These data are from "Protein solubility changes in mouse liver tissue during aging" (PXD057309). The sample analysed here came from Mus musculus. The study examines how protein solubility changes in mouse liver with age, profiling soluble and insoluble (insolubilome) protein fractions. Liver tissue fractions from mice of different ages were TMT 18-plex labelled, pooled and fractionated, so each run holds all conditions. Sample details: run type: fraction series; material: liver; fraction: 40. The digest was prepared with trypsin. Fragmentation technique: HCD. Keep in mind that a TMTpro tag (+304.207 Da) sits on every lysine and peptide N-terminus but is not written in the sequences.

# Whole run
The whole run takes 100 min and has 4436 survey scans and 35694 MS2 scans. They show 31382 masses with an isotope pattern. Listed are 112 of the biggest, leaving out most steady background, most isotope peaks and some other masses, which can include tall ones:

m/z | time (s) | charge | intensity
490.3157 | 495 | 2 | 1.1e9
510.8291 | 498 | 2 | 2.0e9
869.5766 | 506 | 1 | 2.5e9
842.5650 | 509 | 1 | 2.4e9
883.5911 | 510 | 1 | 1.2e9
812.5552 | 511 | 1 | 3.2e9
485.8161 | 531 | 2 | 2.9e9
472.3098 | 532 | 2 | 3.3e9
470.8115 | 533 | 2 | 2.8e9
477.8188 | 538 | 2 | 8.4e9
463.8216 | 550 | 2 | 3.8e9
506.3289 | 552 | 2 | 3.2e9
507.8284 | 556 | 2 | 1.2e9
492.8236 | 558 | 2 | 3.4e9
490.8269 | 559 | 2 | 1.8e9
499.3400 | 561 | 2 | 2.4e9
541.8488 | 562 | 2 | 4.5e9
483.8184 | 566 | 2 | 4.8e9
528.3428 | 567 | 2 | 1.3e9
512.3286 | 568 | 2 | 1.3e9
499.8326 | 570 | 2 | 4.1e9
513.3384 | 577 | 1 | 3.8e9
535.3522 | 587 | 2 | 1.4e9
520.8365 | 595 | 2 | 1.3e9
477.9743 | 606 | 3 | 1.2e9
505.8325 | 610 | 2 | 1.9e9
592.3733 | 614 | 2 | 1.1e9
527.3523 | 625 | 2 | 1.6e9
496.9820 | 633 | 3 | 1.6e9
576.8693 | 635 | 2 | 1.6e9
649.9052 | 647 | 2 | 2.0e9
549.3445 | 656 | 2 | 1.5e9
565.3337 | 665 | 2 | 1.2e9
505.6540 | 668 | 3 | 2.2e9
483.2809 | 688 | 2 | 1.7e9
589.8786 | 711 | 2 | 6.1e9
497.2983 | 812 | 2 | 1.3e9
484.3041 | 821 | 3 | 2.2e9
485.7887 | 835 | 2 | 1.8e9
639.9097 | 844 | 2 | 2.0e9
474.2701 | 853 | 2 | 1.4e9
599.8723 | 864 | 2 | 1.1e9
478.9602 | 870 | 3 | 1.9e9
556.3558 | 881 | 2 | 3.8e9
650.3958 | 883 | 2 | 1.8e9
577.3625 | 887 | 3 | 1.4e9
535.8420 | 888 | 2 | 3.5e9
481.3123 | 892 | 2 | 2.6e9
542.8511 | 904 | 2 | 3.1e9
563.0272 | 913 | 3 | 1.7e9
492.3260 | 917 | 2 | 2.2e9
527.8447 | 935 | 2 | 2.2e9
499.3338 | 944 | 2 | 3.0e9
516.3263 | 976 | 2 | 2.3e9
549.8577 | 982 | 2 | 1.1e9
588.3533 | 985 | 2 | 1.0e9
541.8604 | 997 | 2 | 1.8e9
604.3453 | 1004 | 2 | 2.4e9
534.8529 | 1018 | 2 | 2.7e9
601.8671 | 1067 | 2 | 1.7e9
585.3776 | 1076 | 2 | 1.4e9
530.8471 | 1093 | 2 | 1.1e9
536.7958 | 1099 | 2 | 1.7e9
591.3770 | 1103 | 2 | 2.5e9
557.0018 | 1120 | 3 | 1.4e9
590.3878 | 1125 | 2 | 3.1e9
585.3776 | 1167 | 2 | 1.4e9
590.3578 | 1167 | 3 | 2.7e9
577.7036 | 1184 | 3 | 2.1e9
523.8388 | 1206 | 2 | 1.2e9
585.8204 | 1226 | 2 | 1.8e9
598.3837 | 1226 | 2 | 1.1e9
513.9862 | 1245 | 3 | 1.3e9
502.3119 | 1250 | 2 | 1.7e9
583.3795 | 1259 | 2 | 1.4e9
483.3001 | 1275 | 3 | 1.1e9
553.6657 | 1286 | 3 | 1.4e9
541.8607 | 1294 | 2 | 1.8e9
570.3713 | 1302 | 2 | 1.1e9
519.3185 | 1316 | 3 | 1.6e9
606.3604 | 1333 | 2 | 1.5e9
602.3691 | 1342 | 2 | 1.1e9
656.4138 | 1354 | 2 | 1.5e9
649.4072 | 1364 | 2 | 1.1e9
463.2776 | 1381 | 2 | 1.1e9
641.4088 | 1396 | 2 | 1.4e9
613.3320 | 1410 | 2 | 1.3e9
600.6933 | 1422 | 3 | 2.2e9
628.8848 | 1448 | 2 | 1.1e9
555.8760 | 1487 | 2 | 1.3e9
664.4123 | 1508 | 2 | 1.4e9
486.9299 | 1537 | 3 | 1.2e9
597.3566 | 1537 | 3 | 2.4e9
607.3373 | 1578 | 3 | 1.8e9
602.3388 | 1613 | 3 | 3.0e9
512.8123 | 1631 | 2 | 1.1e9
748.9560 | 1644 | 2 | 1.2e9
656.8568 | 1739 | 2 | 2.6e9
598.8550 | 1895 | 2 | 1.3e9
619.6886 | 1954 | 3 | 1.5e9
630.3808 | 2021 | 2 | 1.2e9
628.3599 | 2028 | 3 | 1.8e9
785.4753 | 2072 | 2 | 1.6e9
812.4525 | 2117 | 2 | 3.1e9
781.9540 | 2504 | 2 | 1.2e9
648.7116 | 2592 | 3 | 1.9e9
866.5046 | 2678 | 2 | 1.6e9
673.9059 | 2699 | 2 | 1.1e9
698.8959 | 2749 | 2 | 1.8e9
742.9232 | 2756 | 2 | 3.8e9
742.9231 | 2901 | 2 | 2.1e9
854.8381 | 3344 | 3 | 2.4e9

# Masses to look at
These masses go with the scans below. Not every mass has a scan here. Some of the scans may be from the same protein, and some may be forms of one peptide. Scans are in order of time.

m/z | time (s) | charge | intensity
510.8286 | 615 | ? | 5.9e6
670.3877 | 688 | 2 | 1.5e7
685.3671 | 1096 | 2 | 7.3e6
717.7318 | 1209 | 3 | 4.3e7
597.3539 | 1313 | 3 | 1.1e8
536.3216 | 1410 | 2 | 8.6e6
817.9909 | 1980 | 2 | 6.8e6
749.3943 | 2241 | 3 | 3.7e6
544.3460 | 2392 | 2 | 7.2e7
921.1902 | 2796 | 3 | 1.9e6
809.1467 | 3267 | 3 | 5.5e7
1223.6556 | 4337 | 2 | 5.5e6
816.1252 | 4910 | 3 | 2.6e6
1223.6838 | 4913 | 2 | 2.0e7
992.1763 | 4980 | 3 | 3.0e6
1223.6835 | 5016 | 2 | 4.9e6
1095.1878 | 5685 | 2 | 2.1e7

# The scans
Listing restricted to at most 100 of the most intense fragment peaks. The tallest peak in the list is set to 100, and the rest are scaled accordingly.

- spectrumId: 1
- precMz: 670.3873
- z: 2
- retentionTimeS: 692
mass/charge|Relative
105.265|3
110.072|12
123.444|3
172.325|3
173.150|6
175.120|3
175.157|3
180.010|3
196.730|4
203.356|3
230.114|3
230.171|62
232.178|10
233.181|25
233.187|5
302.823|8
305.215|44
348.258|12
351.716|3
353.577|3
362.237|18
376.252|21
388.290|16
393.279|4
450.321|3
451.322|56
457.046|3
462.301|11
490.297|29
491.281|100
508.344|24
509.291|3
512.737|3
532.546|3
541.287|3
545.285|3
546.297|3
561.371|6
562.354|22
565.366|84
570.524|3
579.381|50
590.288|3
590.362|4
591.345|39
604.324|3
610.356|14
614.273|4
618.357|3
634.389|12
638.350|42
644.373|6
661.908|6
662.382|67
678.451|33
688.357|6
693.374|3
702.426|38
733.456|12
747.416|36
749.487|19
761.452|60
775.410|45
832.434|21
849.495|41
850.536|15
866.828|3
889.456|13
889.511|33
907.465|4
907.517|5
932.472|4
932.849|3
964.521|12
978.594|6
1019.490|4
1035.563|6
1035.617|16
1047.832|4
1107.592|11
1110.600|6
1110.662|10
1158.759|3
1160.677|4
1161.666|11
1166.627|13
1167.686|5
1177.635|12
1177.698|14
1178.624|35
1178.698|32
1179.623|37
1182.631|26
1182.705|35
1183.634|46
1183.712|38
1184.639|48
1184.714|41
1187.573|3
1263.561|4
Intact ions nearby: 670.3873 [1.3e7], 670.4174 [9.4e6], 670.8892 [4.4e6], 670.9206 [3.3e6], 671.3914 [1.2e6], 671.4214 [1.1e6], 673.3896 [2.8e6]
Top candidate: ADFHGGK (prob. 0.99)
From: Alpha-2-antiplasmin (Serpinf2, Q61247)
Peaks accounted for:
* 491.28 = b2
* 565.37 = y3
* 451.32 = y1
* 775.41 = b4
* 305.22 = whole tag
* 638.35 = b3
* 849.50 = y5
* 702.43 = y4
* 747.42 = a4
* 508.34 = y2
* 376.25 = b1
* 832.43 = b5
* 610.36 = a3
* 889.46 = b6
* 964.52 = y6
* 110.07 = imm H
* 348.26 = a1
* 351.72 = y4(2+)
Probably mixed in: GQTAVQK/2 at m/z 670.42, with b2 490.30, y2 579.38, b3 591.35, b4 662.38, y3 678.45, y4 749.49, b5 761.45, y5 850.54, b6 889.51, y6 978.59

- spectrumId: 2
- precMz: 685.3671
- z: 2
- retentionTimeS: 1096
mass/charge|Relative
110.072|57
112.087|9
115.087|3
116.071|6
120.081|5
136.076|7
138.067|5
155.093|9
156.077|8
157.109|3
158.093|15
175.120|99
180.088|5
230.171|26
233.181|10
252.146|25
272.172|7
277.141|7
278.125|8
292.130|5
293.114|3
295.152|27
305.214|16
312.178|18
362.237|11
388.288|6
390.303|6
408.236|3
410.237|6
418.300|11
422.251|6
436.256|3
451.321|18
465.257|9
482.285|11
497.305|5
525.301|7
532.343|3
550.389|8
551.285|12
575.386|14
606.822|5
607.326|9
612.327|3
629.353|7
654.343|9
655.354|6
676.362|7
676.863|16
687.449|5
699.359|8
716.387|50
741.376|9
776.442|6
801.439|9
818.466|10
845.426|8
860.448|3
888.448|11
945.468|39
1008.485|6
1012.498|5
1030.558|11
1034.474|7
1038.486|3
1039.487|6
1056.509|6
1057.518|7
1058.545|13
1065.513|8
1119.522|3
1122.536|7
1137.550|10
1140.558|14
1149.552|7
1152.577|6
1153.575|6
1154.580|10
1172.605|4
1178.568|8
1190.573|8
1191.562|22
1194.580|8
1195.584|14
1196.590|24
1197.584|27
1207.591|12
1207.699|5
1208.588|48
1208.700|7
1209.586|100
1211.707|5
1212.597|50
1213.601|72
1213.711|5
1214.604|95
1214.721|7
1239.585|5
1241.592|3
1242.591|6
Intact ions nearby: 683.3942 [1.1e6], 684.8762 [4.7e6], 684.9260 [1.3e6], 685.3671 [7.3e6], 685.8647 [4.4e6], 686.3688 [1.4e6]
Top candidate: GYESFGIHR (prob. 0.99)
From: 1,4-alpha-glucan-branching enzyme (Gbe1, Q9D6Y9)
Peaks accounted for:
* 175.12 = y1
* 110.07 = imm H
* 716.39 = y6
* 945.47 = b6
* 295.15 = y2-NH3
* 312.18 = y2
* 305.21 = whole tag
* 158.09 = y1-NH3
* 1058.55 = b7
* 1030.56 = a7
* 362.24 = b1
* 888.45 = b5
* 482.29 = y4
* 741.38 = b4
* 112.09 = imm R-NH3
* 654.34 = b3
* 465.26 = y4-NH3
* 699.36 = y6-NH3
* 845.43 = y7
* 676.36 = parent-H2O(2+)
* 629.35 = y5
* 525.30 = b2
* 136.08 = imm Y
* 1008.49 = y8
* 497.31 = a2
* 120.08 = imm F
* 292.13 = SFG internal
* 860.45 = a5
* 612.33 = y5-NH3
* 157.11 = y1-H2O
* 408.24 = y3-NH3

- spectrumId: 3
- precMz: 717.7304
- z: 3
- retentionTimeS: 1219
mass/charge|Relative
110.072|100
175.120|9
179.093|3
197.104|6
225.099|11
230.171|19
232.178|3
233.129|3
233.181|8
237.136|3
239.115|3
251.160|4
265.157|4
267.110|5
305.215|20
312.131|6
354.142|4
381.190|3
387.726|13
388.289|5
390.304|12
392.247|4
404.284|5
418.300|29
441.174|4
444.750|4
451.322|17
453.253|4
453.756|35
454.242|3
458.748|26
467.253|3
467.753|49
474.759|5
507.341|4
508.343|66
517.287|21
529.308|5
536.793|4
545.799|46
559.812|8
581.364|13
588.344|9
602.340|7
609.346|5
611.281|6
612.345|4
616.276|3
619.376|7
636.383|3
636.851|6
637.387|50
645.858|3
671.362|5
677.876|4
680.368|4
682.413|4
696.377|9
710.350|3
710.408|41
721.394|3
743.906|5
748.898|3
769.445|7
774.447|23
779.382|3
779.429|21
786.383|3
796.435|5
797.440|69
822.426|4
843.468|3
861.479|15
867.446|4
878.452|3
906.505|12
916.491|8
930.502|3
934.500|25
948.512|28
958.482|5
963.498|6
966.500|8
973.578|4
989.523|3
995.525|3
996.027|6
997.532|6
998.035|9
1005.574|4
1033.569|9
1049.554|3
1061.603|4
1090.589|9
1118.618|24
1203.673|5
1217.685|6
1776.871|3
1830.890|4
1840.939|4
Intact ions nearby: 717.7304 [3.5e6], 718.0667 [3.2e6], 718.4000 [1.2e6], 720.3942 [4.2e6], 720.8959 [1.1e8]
Top candidate: IYESHVGISSHEGK (prob. 0.99)
From: 1,4-alpha-glucan-branching enzyme (Gbe1, Q9D6Y9)
Peaks accounted for:
* 110.07 = imm H
* 797.44 = b4
* 508.34 = y2
* 637.39 = y3
* 467.75 = b5(2+)
* 545.80 = b7(2+)
* 710.41 = b3
* 418.30 = b1
* 948.51 = y6
* 458.75 = b5-H2O(2+)
* 934.50 = b5
* 1118.62 = y8
* 774.45 = y4
* 517.29 = b6(2+)
* 779.43 = b4-H2O
* 305.22 = whole tag
* 451.32 = y1
* 861.48 = y5
* 581.36 = b2
* 387.73 = y4(2+)
* 390.30 = a1
* 906.51 = a5
* 225.10 = SH internal
* 1090.59 = b7
* 1033.57 = b6
* 559.81 = y8(2+)
* 916.49 = b5-H2O
* 602.34 = b8(2+)
* 619.38 = y3-H2O
* 769.45 = a4
* 312.13 = SSH internal
* 1217.69 = y9
* 636.85 = b9-H2O(2+)
* 197.10 = SH-CO internal
* 267.11 = HE internal
* 1203.67 = b8
* 474.76 = y6(2+)
* 609.35 = y9(2+)
* 682.41 = a3
* 1061.60 = y7
* 354.14 = ESH internal
* 867.45 = y13(2+)
* 441.17 = SSHE internal
* 822.43 = b12(2+)
* 536.79 = b7-H2O(2+)
* 1005.57 = a6
* 680.37 = b10-H2O(2+)
* 677.88 = y10(2+)
* 748.90 = b11-H2O(2+)
* 645.86 = b9(2+)
* 930.50 = y6-H2O
* 237.14 = HV internal
* 721.39 = y11(2+)
* 239.12 = HE-CO internal
* 843.47 = y5-H2O
* 381.19 = SHVG internal

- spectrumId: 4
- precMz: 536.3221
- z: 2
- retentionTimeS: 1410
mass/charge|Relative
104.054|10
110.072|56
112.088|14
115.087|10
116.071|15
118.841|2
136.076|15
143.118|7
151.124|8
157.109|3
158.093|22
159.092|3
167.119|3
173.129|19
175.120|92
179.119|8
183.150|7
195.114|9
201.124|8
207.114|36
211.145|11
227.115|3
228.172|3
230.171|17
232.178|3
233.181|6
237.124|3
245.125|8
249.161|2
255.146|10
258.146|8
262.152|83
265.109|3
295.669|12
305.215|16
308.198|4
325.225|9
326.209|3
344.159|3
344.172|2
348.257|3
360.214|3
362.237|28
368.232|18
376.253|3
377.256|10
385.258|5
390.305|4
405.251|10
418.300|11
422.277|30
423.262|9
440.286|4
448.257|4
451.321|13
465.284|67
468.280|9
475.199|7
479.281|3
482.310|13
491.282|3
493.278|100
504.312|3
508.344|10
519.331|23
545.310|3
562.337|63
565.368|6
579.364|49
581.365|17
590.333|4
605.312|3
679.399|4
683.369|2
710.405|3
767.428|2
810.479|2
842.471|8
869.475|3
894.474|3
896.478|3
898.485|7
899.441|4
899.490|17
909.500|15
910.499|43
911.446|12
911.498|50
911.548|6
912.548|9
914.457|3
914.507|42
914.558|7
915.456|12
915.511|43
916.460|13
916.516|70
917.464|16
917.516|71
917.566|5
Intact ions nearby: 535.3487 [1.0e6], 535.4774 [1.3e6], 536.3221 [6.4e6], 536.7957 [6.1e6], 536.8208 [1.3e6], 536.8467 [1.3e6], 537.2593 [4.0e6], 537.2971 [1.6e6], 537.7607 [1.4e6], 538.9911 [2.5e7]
Top candidate: GMPPPLR (prob. 0.95)
From: RNA-binding protein EWS (Ewsr1, Q61545)
Peaks accounted for:
* 493.28 = b2
* 175.12 = y1
* 465.28 = a2
* 562.34 = a3
* 579.36 = y5
* 362.24 = b1
* 158.09 = y1-NH3
* 368.23 = y3-NH3
* 305.22 = whole tag
* 112.09 = imm R-NH3
* 482.31 = y4
* 405.25 = PPPL internal
* 104.05 = imm M
* 385.26 = y3
* 308.20 = PPL internal
* 590.33 = b3
* 710.41 = y6
* 157.11 = y1-H2O

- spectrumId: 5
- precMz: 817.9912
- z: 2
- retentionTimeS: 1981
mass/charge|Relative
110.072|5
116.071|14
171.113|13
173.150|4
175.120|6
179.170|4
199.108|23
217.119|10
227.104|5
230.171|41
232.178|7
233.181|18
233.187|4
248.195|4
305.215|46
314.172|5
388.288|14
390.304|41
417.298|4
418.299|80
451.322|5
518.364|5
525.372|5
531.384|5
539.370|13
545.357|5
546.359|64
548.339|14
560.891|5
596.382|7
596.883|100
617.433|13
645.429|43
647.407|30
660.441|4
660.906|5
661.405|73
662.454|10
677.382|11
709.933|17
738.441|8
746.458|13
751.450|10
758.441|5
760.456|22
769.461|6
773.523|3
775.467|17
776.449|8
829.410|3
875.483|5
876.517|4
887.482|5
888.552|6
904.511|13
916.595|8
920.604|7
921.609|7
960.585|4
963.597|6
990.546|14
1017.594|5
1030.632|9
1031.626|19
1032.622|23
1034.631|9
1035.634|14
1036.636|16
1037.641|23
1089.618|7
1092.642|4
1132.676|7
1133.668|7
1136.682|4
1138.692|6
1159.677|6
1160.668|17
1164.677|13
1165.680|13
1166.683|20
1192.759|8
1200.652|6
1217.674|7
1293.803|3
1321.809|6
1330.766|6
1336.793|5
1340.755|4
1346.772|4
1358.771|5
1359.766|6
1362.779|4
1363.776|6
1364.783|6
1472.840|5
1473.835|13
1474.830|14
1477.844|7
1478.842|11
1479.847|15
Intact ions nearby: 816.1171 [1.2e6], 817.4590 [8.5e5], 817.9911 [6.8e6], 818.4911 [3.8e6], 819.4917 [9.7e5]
Top candidate: IQVKDEPTP (prob. 0.99)
From: Dehydrogenase/reductase SDR family member 13 (Dhrs13, Q5SS80)
Peaks accounted for:
* 596.88 = b5(2+)
* 418.30 = b1
* 661.41 = b6(2+)
* 546.36 = b2
* 305.22 = whole tag
* 645.43 = b3
* 390.30 = a1
* 647.41 = VKD internal
* 199.11 = y2-H2O
* 760.46 = b8(2+)
* 709.93 = b7(2+)
* 775.47 = QVKD internal
* 116.07 = y1
* 990.55 = y6
* 548.34 = KD internal
* 539.37 = b4(2+)
* 617.43 = a3
* 677.38 = KDE internal
* 751.45 = b8-H2O(2+)
* 217.12 = y2
* 776.45 = VKDE internal
* 1192.76 = b5
* 1089.62 = y7
* 1217.67 = y8
* 1321.81 = b6
* 1200.65 = y8-NH3
* 227.10 = EP internal
* 518.36 = a2
* 314.17 = y3
* 660.44 = QVK internal
* 1293.80 = a6

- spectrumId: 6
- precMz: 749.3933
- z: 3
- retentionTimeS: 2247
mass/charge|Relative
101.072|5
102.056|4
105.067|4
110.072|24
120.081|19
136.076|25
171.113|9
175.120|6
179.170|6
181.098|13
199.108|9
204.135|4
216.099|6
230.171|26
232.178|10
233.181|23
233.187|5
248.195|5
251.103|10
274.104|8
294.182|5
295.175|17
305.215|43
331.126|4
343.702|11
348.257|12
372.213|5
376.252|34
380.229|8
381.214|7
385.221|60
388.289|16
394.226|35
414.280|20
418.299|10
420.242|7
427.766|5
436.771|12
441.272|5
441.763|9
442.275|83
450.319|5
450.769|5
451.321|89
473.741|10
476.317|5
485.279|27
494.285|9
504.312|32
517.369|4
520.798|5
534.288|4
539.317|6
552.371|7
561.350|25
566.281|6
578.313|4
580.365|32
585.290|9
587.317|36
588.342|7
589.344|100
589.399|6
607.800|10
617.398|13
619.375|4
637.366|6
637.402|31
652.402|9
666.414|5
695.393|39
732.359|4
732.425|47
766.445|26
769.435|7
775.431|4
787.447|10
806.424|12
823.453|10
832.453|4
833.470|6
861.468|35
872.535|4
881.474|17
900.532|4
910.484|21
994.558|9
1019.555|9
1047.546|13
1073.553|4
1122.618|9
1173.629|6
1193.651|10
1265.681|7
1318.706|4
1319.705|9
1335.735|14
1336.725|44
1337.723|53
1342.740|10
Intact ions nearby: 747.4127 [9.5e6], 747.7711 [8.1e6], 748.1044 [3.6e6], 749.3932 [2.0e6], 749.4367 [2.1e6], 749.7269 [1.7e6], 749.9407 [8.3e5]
Top candidate: HFPTISADYSQDEK (prob. 0.99)
From: Pseudokinase FAM20A (Fam20a, Q8CID3)
Peaks accounted for:
* 589.34 = b2
* 451.32 = y1
* 442.28 = b1
* 385.22 = b4-H2O(2+)
* 305.22 = whole tag
* 695.39 = y3
* 587.32 = b8(2+)
* 394.23 = b4(2+)
* 580.37 = y2
* 485.28 = b6-H2O(2+)
* 136.08 = imm Y
* 561.35 = a2
* 110.07 = imm H
* 910.48 = y5
* 414.28 = a1
* 120.08 = imm F
* 295.18 = b2(2+)
* 181.10 = PT-H2O internal
* 806.42 = y4-NH3
* 343.70 = b3(2+)
* 787.45 = b4
* 823.45 = y4
* 251.10 = YS internal
* 585.29 = PTISAD internal
* 199.11 = PT internal
* 171.11 = PT-CO internal
* 494.29 = b6(2+)
* 441.76 = b5-H2O(2+)
* 274.10 = SAD internal
* 769.44 = b4-H2O
* 1173.63 = b8
* 216.10 = SQ internal
* 101.07 = imm Q
* 450.77 = b5(2+)
* 520.80 = b7-H2O(2+)
* 578.31 = b8-H2O(2+)
* 331.13 = SQD internal
* 872.54 = a5
* 1073.55 = y6
* 900.53 = b5
* 102.06 = imm E
Probably mixed in: AQLDEWK/2 at m/z 749.43, with b2 504.31, b3 617.40, y2 637.40, b4 732.43, y3 766.45, b5 861.47, y4 881.47, y5 994.56, b6 1047.55, y6 1122.62

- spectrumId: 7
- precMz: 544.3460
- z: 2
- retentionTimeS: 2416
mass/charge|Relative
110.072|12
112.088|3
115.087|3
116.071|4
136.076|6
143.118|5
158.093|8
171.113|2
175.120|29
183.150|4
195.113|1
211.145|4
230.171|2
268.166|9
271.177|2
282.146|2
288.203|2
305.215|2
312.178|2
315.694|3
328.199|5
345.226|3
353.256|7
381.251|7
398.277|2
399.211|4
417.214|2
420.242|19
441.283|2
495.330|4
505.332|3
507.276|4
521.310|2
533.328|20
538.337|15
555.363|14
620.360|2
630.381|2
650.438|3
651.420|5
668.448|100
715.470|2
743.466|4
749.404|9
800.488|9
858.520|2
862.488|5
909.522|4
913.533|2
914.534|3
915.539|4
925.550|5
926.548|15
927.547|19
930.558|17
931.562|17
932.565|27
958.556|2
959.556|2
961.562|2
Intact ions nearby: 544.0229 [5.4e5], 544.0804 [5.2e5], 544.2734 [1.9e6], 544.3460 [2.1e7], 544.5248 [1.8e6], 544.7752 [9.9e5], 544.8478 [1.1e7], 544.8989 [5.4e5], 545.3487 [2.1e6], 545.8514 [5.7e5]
Top candidate: DIPLGIR (prob. 0.99)
From: Nuclear protein localization protein 4 homolog (Nploc4, P60670)
Peaks accounted for:
* 668.45 = y6
* 175.12 = y1
* 533.33 = b2
* 420.24 = b1
* 538.34 = y5-NH3
* 555.36 = y5
* 800.49 = b5
* 268.17 = PLG internal
* 158.09 = y1-NH3
* 381.25 = IPLG internal
* 328.20 = y3-NH3
* 651.42 = y6-NH3
* 143.12 = LG-CO internal
* 183.15 = IP-CO internal
* 743.47 = b4
* 211.15 = IP internal
* 345.23 = y3
* 505.33 = a2
* 112.09 = imm R-NH3
* 288.20 = y2
* 171.11 = LG internal
* 271.18 = y2-NH3
* 630.38 = b3
* 441.28 = y4-NH3
* 715.47 = a4
* 305.22 = whole tag

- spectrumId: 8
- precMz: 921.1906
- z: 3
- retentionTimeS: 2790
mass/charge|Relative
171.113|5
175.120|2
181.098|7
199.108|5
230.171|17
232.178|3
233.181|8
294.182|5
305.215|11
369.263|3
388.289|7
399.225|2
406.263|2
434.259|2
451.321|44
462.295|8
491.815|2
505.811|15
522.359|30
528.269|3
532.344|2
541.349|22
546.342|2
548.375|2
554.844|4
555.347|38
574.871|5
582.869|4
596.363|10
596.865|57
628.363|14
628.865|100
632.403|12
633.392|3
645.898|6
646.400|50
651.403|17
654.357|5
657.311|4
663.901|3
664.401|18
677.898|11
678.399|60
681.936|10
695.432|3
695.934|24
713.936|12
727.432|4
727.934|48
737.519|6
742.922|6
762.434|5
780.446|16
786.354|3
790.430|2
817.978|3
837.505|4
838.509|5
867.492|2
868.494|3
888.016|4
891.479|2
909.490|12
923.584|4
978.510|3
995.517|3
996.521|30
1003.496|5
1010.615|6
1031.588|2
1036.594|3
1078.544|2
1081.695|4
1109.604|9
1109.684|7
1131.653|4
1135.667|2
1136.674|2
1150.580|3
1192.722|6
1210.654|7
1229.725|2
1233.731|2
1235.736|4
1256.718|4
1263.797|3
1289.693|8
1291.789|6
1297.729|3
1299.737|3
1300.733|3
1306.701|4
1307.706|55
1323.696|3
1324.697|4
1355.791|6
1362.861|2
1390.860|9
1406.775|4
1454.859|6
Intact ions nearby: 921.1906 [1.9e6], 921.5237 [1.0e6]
Top candidate: KGESVM(ox)VVPTLSEEEAK (prob. 0.99)
From: Peroxiredoxin-6 (Prdx6, O08709)
Peaks accounted for:
* 628.87 = b6(2+)
* 678.40 = b7(2+)
* 1307.71 = y9
* 727.93 = b8(2+)
* 451.32 = y1
* 555.35 = b5(2+)
* 522.36 = y2
* 996.52 = y6
* 651.40 = y3
* 780.45 = y4
* 505.81 = b4(2+)
* 909.49 = y5
* 305.22 = whole tag
* 1390.86 = b8-CH4SO
* 1109.60 = y7
* 1289.69 = y9-H2O
* 462.30 = b3(2+)
* 181.10 = PT-H2O internal
* 1210.65 = y8
* 1109.68 = b5
* 1454.86 = b8
* 1192.72 = b6-CH4SO
* 737.52 = b1
* 1291.79 = b7-CH4SO
* 1010.62 = b4
* 1355.79 = b7
* 199.11 = PT internal
* 654.36 = y9(2+)
* 762.43 = y4-H2O
* 171.11 = PT-CO internal
* 657.31 = PTLSEE internal
* 1081.70 = a5
* 923.58 = b3
* 1256.72 = b6
* 1406.78 = y10
* 633.39 = y3-H2O
* 817.98 = b10-H2O(2+)
* 978.51 = y6-H2O
* 369.26 = b1(2+)
* 528.27 = PTLSE internal
* 399.23 = PTLS internal
* 546.34 = b5-H2O(2+)
* 891.48 = y5-H2O

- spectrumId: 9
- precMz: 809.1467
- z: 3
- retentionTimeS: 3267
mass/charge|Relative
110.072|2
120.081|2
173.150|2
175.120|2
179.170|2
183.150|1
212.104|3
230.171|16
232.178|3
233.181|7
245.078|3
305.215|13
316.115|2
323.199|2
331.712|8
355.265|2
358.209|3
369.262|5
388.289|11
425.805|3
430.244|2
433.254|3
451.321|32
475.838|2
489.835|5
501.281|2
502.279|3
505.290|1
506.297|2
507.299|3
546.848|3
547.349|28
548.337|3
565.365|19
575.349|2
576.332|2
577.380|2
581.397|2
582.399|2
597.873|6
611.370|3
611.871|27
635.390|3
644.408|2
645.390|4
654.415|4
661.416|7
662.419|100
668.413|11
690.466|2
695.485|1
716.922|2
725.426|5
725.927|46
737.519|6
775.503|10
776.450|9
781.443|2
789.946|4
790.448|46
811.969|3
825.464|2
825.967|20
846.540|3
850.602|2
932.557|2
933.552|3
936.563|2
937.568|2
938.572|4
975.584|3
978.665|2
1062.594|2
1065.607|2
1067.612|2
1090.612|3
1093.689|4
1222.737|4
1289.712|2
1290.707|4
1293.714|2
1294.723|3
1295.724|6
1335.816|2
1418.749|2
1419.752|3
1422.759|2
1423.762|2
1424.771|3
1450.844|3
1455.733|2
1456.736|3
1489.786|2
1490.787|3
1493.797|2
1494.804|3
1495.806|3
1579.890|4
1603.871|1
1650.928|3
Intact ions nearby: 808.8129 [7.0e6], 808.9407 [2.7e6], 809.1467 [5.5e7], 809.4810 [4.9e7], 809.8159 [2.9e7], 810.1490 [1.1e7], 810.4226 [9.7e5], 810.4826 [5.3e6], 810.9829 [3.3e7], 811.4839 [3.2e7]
Top candidate: KLQDEIDEALPNK (prob. 0.99)
From: Cytochrome P450 3A11 (Cyp3a11, Q64459)
Peaks accounted for:
* 662.42 = y3
* 790.45 = b8(2+)
* 725.93 = b7(2+)
* 451.32 = y1
* 547.35 = b4(2+)
* 611.87 = b5(2+)
* 825.97 = b9(2+)
* 565.37 = y2
* 305.22 = whole tag
* 668.41 = b6(2+)
* 775.50 = y4
* 331.71 = y3(2+)
* 737.52 = b1
* 369.26 = b1(2+)
* 489.84 = b3(2+)
* 1093.69 = b4
* 1579.89 = b8
* 645.39 = y3-NH3
* 1222.74 = b5
* 1450.84 = b7
* 245.08 = DE internal
* 1650.93 = b9
* 548.34 = y2-NH3
* 425.81 = b2(2+)
* 212.10 = PN internal
* 846.54 = y5
* 975.58 = y6
* 1090.61 = y7
* 850.60 = b2
* 716.92 = b7-H2O(2+)
* 644.41 = y3-H2O
* 316.12 = DEA internal
* 978.67 = b3
* 1335.82 = b6
* 323.20 = y3-NH3(2+)
* 781.44 = b8-H2O(2+)

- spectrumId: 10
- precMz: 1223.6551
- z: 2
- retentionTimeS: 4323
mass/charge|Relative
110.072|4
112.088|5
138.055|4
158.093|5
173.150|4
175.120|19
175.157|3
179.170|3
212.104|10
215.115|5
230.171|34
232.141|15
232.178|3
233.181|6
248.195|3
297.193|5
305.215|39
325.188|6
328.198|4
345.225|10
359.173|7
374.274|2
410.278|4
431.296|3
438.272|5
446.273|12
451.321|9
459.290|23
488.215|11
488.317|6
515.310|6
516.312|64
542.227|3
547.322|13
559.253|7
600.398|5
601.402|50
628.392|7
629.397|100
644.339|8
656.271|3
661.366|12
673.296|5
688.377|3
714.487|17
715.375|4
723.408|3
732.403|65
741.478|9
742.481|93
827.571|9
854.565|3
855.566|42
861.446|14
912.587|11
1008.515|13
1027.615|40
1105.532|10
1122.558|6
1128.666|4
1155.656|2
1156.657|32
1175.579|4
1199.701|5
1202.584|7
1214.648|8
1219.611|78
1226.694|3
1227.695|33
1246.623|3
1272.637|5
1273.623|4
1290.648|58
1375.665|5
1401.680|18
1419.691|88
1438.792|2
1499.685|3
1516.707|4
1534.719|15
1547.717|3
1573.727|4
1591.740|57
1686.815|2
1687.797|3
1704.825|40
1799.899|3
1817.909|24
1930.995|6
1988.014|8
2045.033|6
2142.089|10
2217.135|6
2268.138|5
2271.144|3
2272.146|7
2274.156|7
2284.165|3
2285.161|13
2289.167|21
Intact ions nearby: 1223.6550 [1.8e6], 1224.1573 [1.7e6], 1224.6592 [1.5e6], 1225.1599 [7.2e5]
Top candidate: PGGLLLGDEAPNFEANTTIGR (prob. 0.99)
From: Peroxiredoxin-6 (Prdx6, O08709)
Peaks accounted for:
* 629.40 = b4
* 742.48 = b5
* 1419.69 = y13
* 1219.61 = y11
* 732.40 = y7
* 516.31 = b3
* 1290.65 = y12
* 1591.74 = y15
* 601.40 = a4
* 855.57 = b6
* 1704.83 = y16
* 1027.62 = b8
* 305.22 = whole tag
* 1227.70 = b10
* 1156.66 = b9
* 1817.91 = y17
* 459.29 = b2
* 175.12 = y1
* 1401.68 = y13-H2O
* 714.49 = a5
* 1534.72 = y14
* 232.14 = y2
* 861.45 = y8
* 547.32 = y5
* 1008.52 = y9
* 446.27 = y4
* 661.37 = y6
* 912.59 = b7
* 488.22 = PNFE internal
* 212.10 = PN internal
* 1105.53 = y10-NH3
* 345.23 = y3
* 827.57 = a6
* 644.34 = y6-NH3
* 1214.65 = parent-H2O(2+)
* 1988.01 = y19
* 1202.58 = y11-NH3
* 559.25 = PNFEA internal
* 359.17 = PNF internal
* 2045.03 = y20
* 1931.00 = y18
* 488.32 = a3
* 1122.56 = y10
* 1199.70 = a10
* 158.09 = y1-NH3
* 112.09 = imm R-NH3
* 215.12 = y2-NH3
* 673.30 = PNFEAN internal
* 1272.64 = y12-H2O
* 1128.67 = a9
* 715.38 = y7-NH3
* 1573.73 = y15-H2O
* 1516.71 = y14-H2O
* 328.20 = y3-NH3
* 1273.62 = y12-NH3
* 1687.80 = y16-NH3
* 431.30 = a2
* 1799.90 = y17-H2O
* 374.27 = a1
* 1438.79 = b12
* 1686.82 = y16-H2O

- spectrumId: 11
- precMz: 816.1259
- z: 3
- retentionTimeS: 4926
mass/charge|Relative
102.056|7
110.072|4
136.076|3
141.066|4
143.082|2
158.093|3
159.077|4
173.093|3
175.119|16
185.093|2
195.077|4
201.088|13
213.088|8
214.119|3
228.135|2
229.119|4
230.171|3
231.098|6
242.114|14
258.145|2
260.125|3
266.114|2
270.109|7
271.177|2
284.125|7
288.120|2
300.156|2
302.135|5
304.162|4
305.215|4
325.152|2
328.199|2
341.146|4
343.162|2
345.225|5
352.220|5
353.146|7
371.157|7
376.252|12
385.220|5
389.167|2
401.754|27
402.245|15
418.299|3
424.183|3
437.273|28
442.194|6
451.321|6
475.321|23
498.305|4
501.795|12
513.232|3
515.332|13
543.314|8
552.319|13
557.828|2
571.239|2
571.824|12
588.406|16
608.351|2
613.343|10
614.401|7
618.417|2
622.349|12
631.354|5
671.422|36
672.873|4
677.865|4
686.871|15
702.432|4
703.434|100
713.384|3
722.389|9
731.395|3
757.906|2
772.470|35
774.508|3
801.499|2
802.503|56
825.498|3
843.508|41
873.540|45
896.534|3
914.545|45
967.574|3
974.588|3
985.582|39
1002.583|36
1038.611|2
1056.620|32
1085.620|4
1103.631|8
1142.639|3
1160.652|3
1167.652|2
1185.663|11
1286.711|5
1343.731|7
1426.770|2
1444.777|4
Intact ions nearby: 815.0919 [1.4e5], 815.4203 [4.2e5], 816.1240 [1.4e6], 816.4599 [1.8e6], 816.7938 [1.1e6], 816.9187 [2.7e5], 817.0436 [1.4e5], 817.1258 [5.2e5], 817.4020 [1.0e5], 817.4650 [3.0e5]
Top candidate: AVLDVAETGTEAAAATGVIGGIR (prob. 0.99)
From: Serine protease inhibitor A3K (Serpina3k, P07759)
Peaks accounted for:
* 703.43 = b4
* 802.50 = b5
* 873.54 = b6
* 914.55 = y10
* 843.51 = y9
* 985.58 = y11
* 671.42 = y7
* 1002.58 = b7
* 772.47 = y8
* 1056.62 = y12
* 475.32 = b2
* 588.41 = b3
* 175.12 = y1
* 402.25 = y4
* 242.11 = TGT-H2O internal
* 201.09 = AE internal
* 515.33 = y5
* 376.25 = b1
* 1185.66 = y13
* 213.09 = ET-H2O internal
* 1103.63 = b8
* 284.13 = AET-H2O internal
* 102.06 = imm E
* 614.40 = y6
* 1343.73 = y15
* 270.11 = ETG-H2O internal
* 231.10 = ET internal
* 1286.71 = y14
* 302.14 = AET internal
* 385.22 = y4-NH3
* 345.23 = y3
* 498.31 = y5-NH3
* 305.22 = whole tag
* 159.08 = TG internal
* 141.07 = TG-H2O internal
* 1085.62 = b8-H2O
* 229.12 = LD internal
* 1444.78 = y16
* 173.09 = AT internal
* 825.50 = y9-H2O
* 158.09 = y1-NH3
* 214.12 = AAA internal
* 774.51 = a5
* 896.53 = y10-H2O
* 1160.65 = b9
* 967.57 = y11-H2O
* 1142.64 = b9-H2O
* 974.59 = a7
* 260.13 = TGT internal
* 143.08 = AA internal
* 1167.65 = y13-H2O
* 300.16 = VAE internal
* 343.16 = EAAA internal
* 258.15 = TGV internal
* 288.12 = ETG internal
* 271.18 = y2-NH3
* 228.14 = IGG internal
* 389.17 = ETGT internal
* 328.20 = y3-NH3
* 1426.77 = y16-H2O
* 1038.61 = y12-H2O

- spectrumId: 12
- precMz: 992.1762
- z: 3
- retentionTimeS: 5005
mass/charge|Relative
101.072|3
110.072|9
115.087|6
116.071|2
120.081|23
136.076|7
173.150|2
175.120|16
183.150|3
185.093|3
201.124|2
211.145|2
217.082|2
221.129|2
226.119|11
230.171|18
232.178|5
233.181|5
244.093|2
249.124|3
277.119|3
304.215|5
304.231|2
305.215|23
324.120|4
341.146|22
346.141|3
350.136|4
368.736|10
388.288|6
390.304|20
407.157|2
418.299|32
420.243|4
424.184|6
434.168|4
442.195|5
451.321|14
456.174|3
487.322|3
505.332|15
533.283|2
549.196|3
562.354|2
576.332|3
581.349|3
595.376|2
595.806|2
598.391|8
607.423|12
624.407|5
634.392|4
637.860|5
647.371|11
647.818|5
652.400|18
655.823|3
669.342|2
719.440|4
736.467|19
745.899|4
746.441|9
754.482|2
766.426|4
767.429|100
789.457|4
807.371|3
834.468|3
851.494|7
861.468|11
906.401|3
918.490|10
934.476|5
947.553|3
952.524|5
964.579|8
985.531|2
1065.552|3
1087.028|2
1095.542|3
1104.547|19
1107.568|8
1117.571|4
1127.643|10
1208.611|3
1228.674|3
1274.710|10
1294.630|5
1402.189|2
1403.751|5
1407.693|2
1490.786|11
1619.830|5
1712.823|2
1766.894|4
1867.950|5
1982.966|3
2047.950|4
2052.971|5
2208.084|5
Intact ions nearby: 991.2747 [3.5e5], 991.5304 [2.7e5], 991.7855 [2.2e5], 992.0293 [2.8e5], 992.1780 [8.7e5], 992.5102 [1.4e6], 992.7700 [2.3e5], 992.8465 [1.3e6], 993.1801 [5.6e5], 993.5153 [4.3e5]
Top candidate: ISFDPQDTFESEFYLDEKR (prob. 0.99)
From: Serine protease inhibitor A3K (Serpina3k, P07759) (or a close relative)
Peaks accounted for:
* 767.43 = b4
* 418.30 = b1
* 120.08 = imm F
* 305.22 = whole tag
* 341.15 = DPQ internal
* 390.30 = a1
* 736.47 = y3
* 1104.55 = y15(2+)
* 652.40 = b3
* 175.12 = y1
* 505.33 = b2
* 607.42 = y2
* 1490.79 = y9
* 226.12 = PQ internal
* 1274.71 = y7
* 1127.64 = y6
* 368.74 = y3(2+)
* 1107.57 = b7
* 964.58 = y5
* 136.08 = imm Y
* 851.49 = y4
* 637.86 = y7(2+)
* 304.22 = y2(2+)
* 1619.83 = y10
* 934.48 = y12(2+)
* 1867.95 = y12
* 624.41 = a3
* 1403.75 = y8
* 2208.08 = y15
* 442.20 = PQDT internal
* 1766.89 = y11
* 745.90 = y9(2+)
* 719.44 = y3-NH3
* 350.14 = SFD internal
* 634.39 = b3-H2O
* 277.12 = FE internal
* 456.17 = DPQD internal
* 1208.61 = b8
* 834.47 = y4-NH3
* 487.32 = b2-H2O
* 1095.54 = y15-H2O(2+)
* 1982.97 = y13
* 101.07 = imm Q
* 947.55 = y5-NH3
* 249.12 = TF internal
* 217.08 = DT internal
* 221.13 = TF-CO internal
* 562.35 = EK internal
* 244.09 = QD internal

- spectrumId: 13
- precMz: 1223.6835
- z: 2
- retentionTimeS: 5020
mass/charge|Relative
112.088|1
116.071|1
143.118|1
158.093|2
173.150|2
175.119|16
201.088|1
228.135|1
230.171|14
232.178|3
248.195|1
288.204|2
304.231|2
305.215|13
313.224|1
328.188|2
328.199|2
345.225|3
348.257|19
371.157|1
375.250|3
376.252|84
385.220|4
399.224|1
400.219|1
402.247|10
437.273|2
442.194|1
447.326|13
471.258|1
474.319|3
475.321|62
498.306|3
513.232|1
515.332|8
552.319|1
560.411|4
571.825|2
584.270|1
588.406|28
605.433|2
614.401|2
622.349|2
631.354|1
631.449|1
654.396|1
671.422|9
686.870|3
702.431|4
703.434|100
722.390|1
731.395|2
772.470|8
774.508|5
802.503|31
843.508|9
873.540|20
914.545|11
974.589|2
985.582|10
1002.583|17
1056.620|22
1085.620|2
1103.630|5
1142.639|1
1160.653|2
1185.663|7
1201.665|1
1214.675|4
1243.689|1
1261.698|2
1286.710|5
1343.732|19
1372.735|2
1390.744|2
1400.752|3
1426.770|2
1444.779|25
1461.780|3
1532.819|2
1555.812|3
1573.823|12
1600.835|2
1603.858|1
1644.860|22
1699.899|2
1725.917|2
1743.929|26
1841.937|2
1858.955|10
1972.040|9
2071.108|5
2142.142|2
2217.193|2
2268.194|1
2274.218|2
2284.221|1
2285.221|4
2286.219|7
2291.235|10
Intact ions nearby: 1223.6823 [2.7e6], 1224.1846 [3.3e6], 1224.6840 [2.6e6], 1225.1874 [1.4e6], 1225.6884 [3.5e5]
Same neutral mass as scan 11, in a different charge state, but 2 min later. Recurring here: that scan's y9, y10, y11, y12, y13, y14, y15 and y16.
Top candidate: AVLDVAETGTEAAAATGVIGGIR (prob. 0.99)
From: Serine protease inhibitor A3K (Serpina3k, P07759)
Peaks accounted for:
* 703.43 = b4
* 376.25 = b1
* 475.32 = b2
* 802.50 = b5
* 588.41 = b3
* 1743.93 = y19
* 1444.78 = y16
* 1056.62 = y12
* 1644.86 = y18
* 873.54 = b6
* 348.26 = a1
* 1343.73 = y15
* 1002.58 = b7
* 175.12 = y1
* 305.22 = whole tag
* 447.33 = a2
* 1573.82 = y17
* 914.55 = y10
* 402.25 = y4
* 1858.96 = y20
* 985.58 = y11
* 843.51 = y9
* 671.42 = y7
* 1972.04 = y21
* 772.47 = y8
* 515.33 = y5
* 1185.66 = y13
* 774.51 = a5
* 1286.71 = y14
* 2071.11 = y22
* 1103.63 = b8
* 560.41 = a3
* 1214.68 = parent-H2O(2+)
* 385.22 = y4-NH3
* 498.31 = y5-NH3
* 1555.81 = y17-H2O
* 345.23 = y3
* 1461.78 = b12
* 1390.74 = b11
* 1426.77 = y16-H2O
* 614.40 = y6
* 1085.62 = b8-H2O
* 158.09 = y1-NH3
* 1532.82 = b13
* 1160.65 = b9
* 328.19 = VLD internal
* 974.59 = a7
* 1841.94 = y20-NH3
* 1372.74 = b11-H2O
* 328.20 = y3-NH3
* 1725.92 = y19-H2O
* 1261.70 = b10
* 288.20 = y2
* 112.09 = imm R-NH3
* 201.09 = AE internal
* 654.40 = y7-NH3
* 1142.64 = b9-H2O
* 228.14 = IGG internal
* 1603.86 = b14
* 1243.69 = b10-H2O
* 399.22 = LDVA internal

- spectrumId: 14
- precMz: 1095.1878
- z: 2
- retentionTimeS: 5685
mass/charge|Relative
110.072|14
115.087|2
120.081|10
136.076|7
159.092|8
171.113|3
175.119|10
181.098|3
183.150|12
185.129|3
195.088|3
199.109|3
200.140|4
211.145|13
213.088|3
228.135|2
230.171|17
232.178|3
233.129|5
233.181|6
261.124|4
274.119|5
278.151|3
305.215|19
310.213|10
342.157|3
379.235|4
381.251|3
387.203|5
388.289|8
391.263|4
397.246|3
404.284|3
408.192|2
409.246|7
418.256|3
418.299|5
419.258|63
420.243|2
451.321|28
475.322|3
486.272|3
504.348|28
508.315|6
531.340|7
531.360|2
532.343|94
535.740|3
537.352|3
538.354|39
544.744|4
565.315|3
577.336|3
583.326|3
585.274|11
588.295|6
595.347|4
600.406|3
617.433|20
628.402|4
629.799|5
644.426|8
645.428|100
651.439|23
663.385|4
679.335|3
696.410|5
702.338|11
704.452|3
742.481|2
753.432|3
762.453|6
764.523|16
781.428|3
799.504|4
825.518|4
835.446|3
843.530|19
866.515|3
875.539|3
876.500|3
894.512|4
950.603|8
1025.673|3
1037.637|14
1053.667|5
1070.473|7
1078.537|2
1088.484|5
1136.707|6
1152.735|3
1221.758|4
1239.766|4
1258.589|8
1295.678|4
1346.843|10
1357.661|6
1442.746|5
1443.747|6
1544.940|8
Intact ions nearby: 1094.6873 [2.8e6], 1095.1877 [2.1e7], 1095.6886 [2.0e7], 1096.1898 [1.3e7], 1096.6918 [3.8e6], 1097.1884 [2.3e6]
Top candidate: NLLPTPIVSWLISK (prob. 0.99)
From: Flavin-containing monooxygenase 1 (Fmo1, P50285)
Peaks accounted for:
* 645.43 = b3
* 532.34 = b2
* 419.26 = b1
* 538.35 = y2
* 451.32 = y1
* 504.35 = a2
* 651.44 = y3
* 617.43 = a3
* 843.53 = b5
* 305.22 = whole tag
* 764.52 = y4
* 1037.64 = y6
* 211.15 = LP internal
* 183.15 = LP-CO internal
* 1346.84 = y9
* 310.21 = PIV internal
* 1544.94 = y11
* 950.60 = y5
* 159.09 = imm W
* 409.25 = LPTP internal
* 508.32 = PTPIV internal
* 1136.71 = y7
* 274.12 = SW internal
* 1053.67 = b7
* 696.41 = PIVSWL internal
* 387.20 = SWL internal
* 1239.77 = b9
* 391.26 = a1
* 825.52 = b5-H2O
* 628.40 = b3-NH3
* 595.35 = PTPIVS internal
* 1221.76 = b9-H2O
* 397.25 = PIVS internal
* 583.33 = PIVSW internal
* 1152.74 = b8
* 181.10 = PT-H2O internal
* 486.27 = IVSW internal
* 199.11 = PT internal
* 1025.67 = a7
* 171.11 = PT-CO internal
* 742.48 = b4

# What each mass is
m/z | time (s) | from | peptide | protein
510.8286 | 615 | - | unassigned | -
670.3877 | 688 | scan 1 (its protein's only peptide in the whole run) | ADFHGGK | Serpinf2 (rests on one peptide)
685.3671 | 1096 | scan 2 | GYESFGIHR | Gbe1
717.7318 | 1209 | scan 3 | IYESHVGISSHEGK | Gbe1
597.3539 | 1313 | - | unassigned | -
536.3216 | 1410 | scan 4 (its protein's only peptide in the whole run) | GMPPPLR | Ewsr1 (rests on one peptide)
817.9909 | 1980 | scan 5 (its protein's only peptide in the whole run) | IQVKDEPTP | Dhrs13 (rests on one peptide)
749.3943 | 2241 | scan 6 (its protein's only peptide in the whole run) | HFPTISADYSQDEK | Fam20a (rests on one peptide)
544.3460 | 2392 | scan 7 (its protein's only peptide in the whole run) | DIPLGIR | Nploc4 (rests on one peptide)
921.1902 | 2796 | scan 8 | KGESVM(ox)VVPTLSEEEAK | Prdx6
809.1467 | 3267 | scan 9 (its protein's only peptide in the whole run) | KLQDEIDEALPNK | Cyp3a11 (rests on one peptide)
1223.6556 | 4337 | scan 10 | PGGLLLGDEAPNFEANTTIGR | Prdx6
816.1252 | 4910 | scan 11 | AVLDVAETGTEAAAATGVIGGIR | Serpina3k
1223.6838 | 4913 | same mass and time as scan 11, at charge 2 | AVLDVAETGTEAAAATGVIGGIR | Serpina3k
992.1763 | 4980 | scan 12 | ISFDPQDTFESEFYLDEKR | Serpina3k (or a close relative)
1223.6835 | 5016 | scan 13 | AVLDVAETGTEAAAATGVIGGIR | Serpina3k
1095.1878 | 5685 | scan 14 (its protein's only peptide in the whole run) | NLLPTPIVSWLISK | Fmo1 (rests on one peptide)

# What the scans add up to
- Scans 2 and 3: 2 peptides of 1,4-alpha-glucan-branching enzyme (Gbe1, Q9D6Y9). These scans cover residues 72-80 and 199-212 of its 702 residues.
- Scans 8 and 10: 2 peptides of Peroxiredoxin-6 (Prdx6, O08709). These scans cover residues 2-22 and 183-199 of its 224 residues.
- Scans 11, 12 and 13: 2 peptides of Serine protease inhibitor A3K (Serpina3k, P07759). These scans cover residues 218-236 and 361-383 of its 418 residues. 1 of the peptides could also come from a close relative.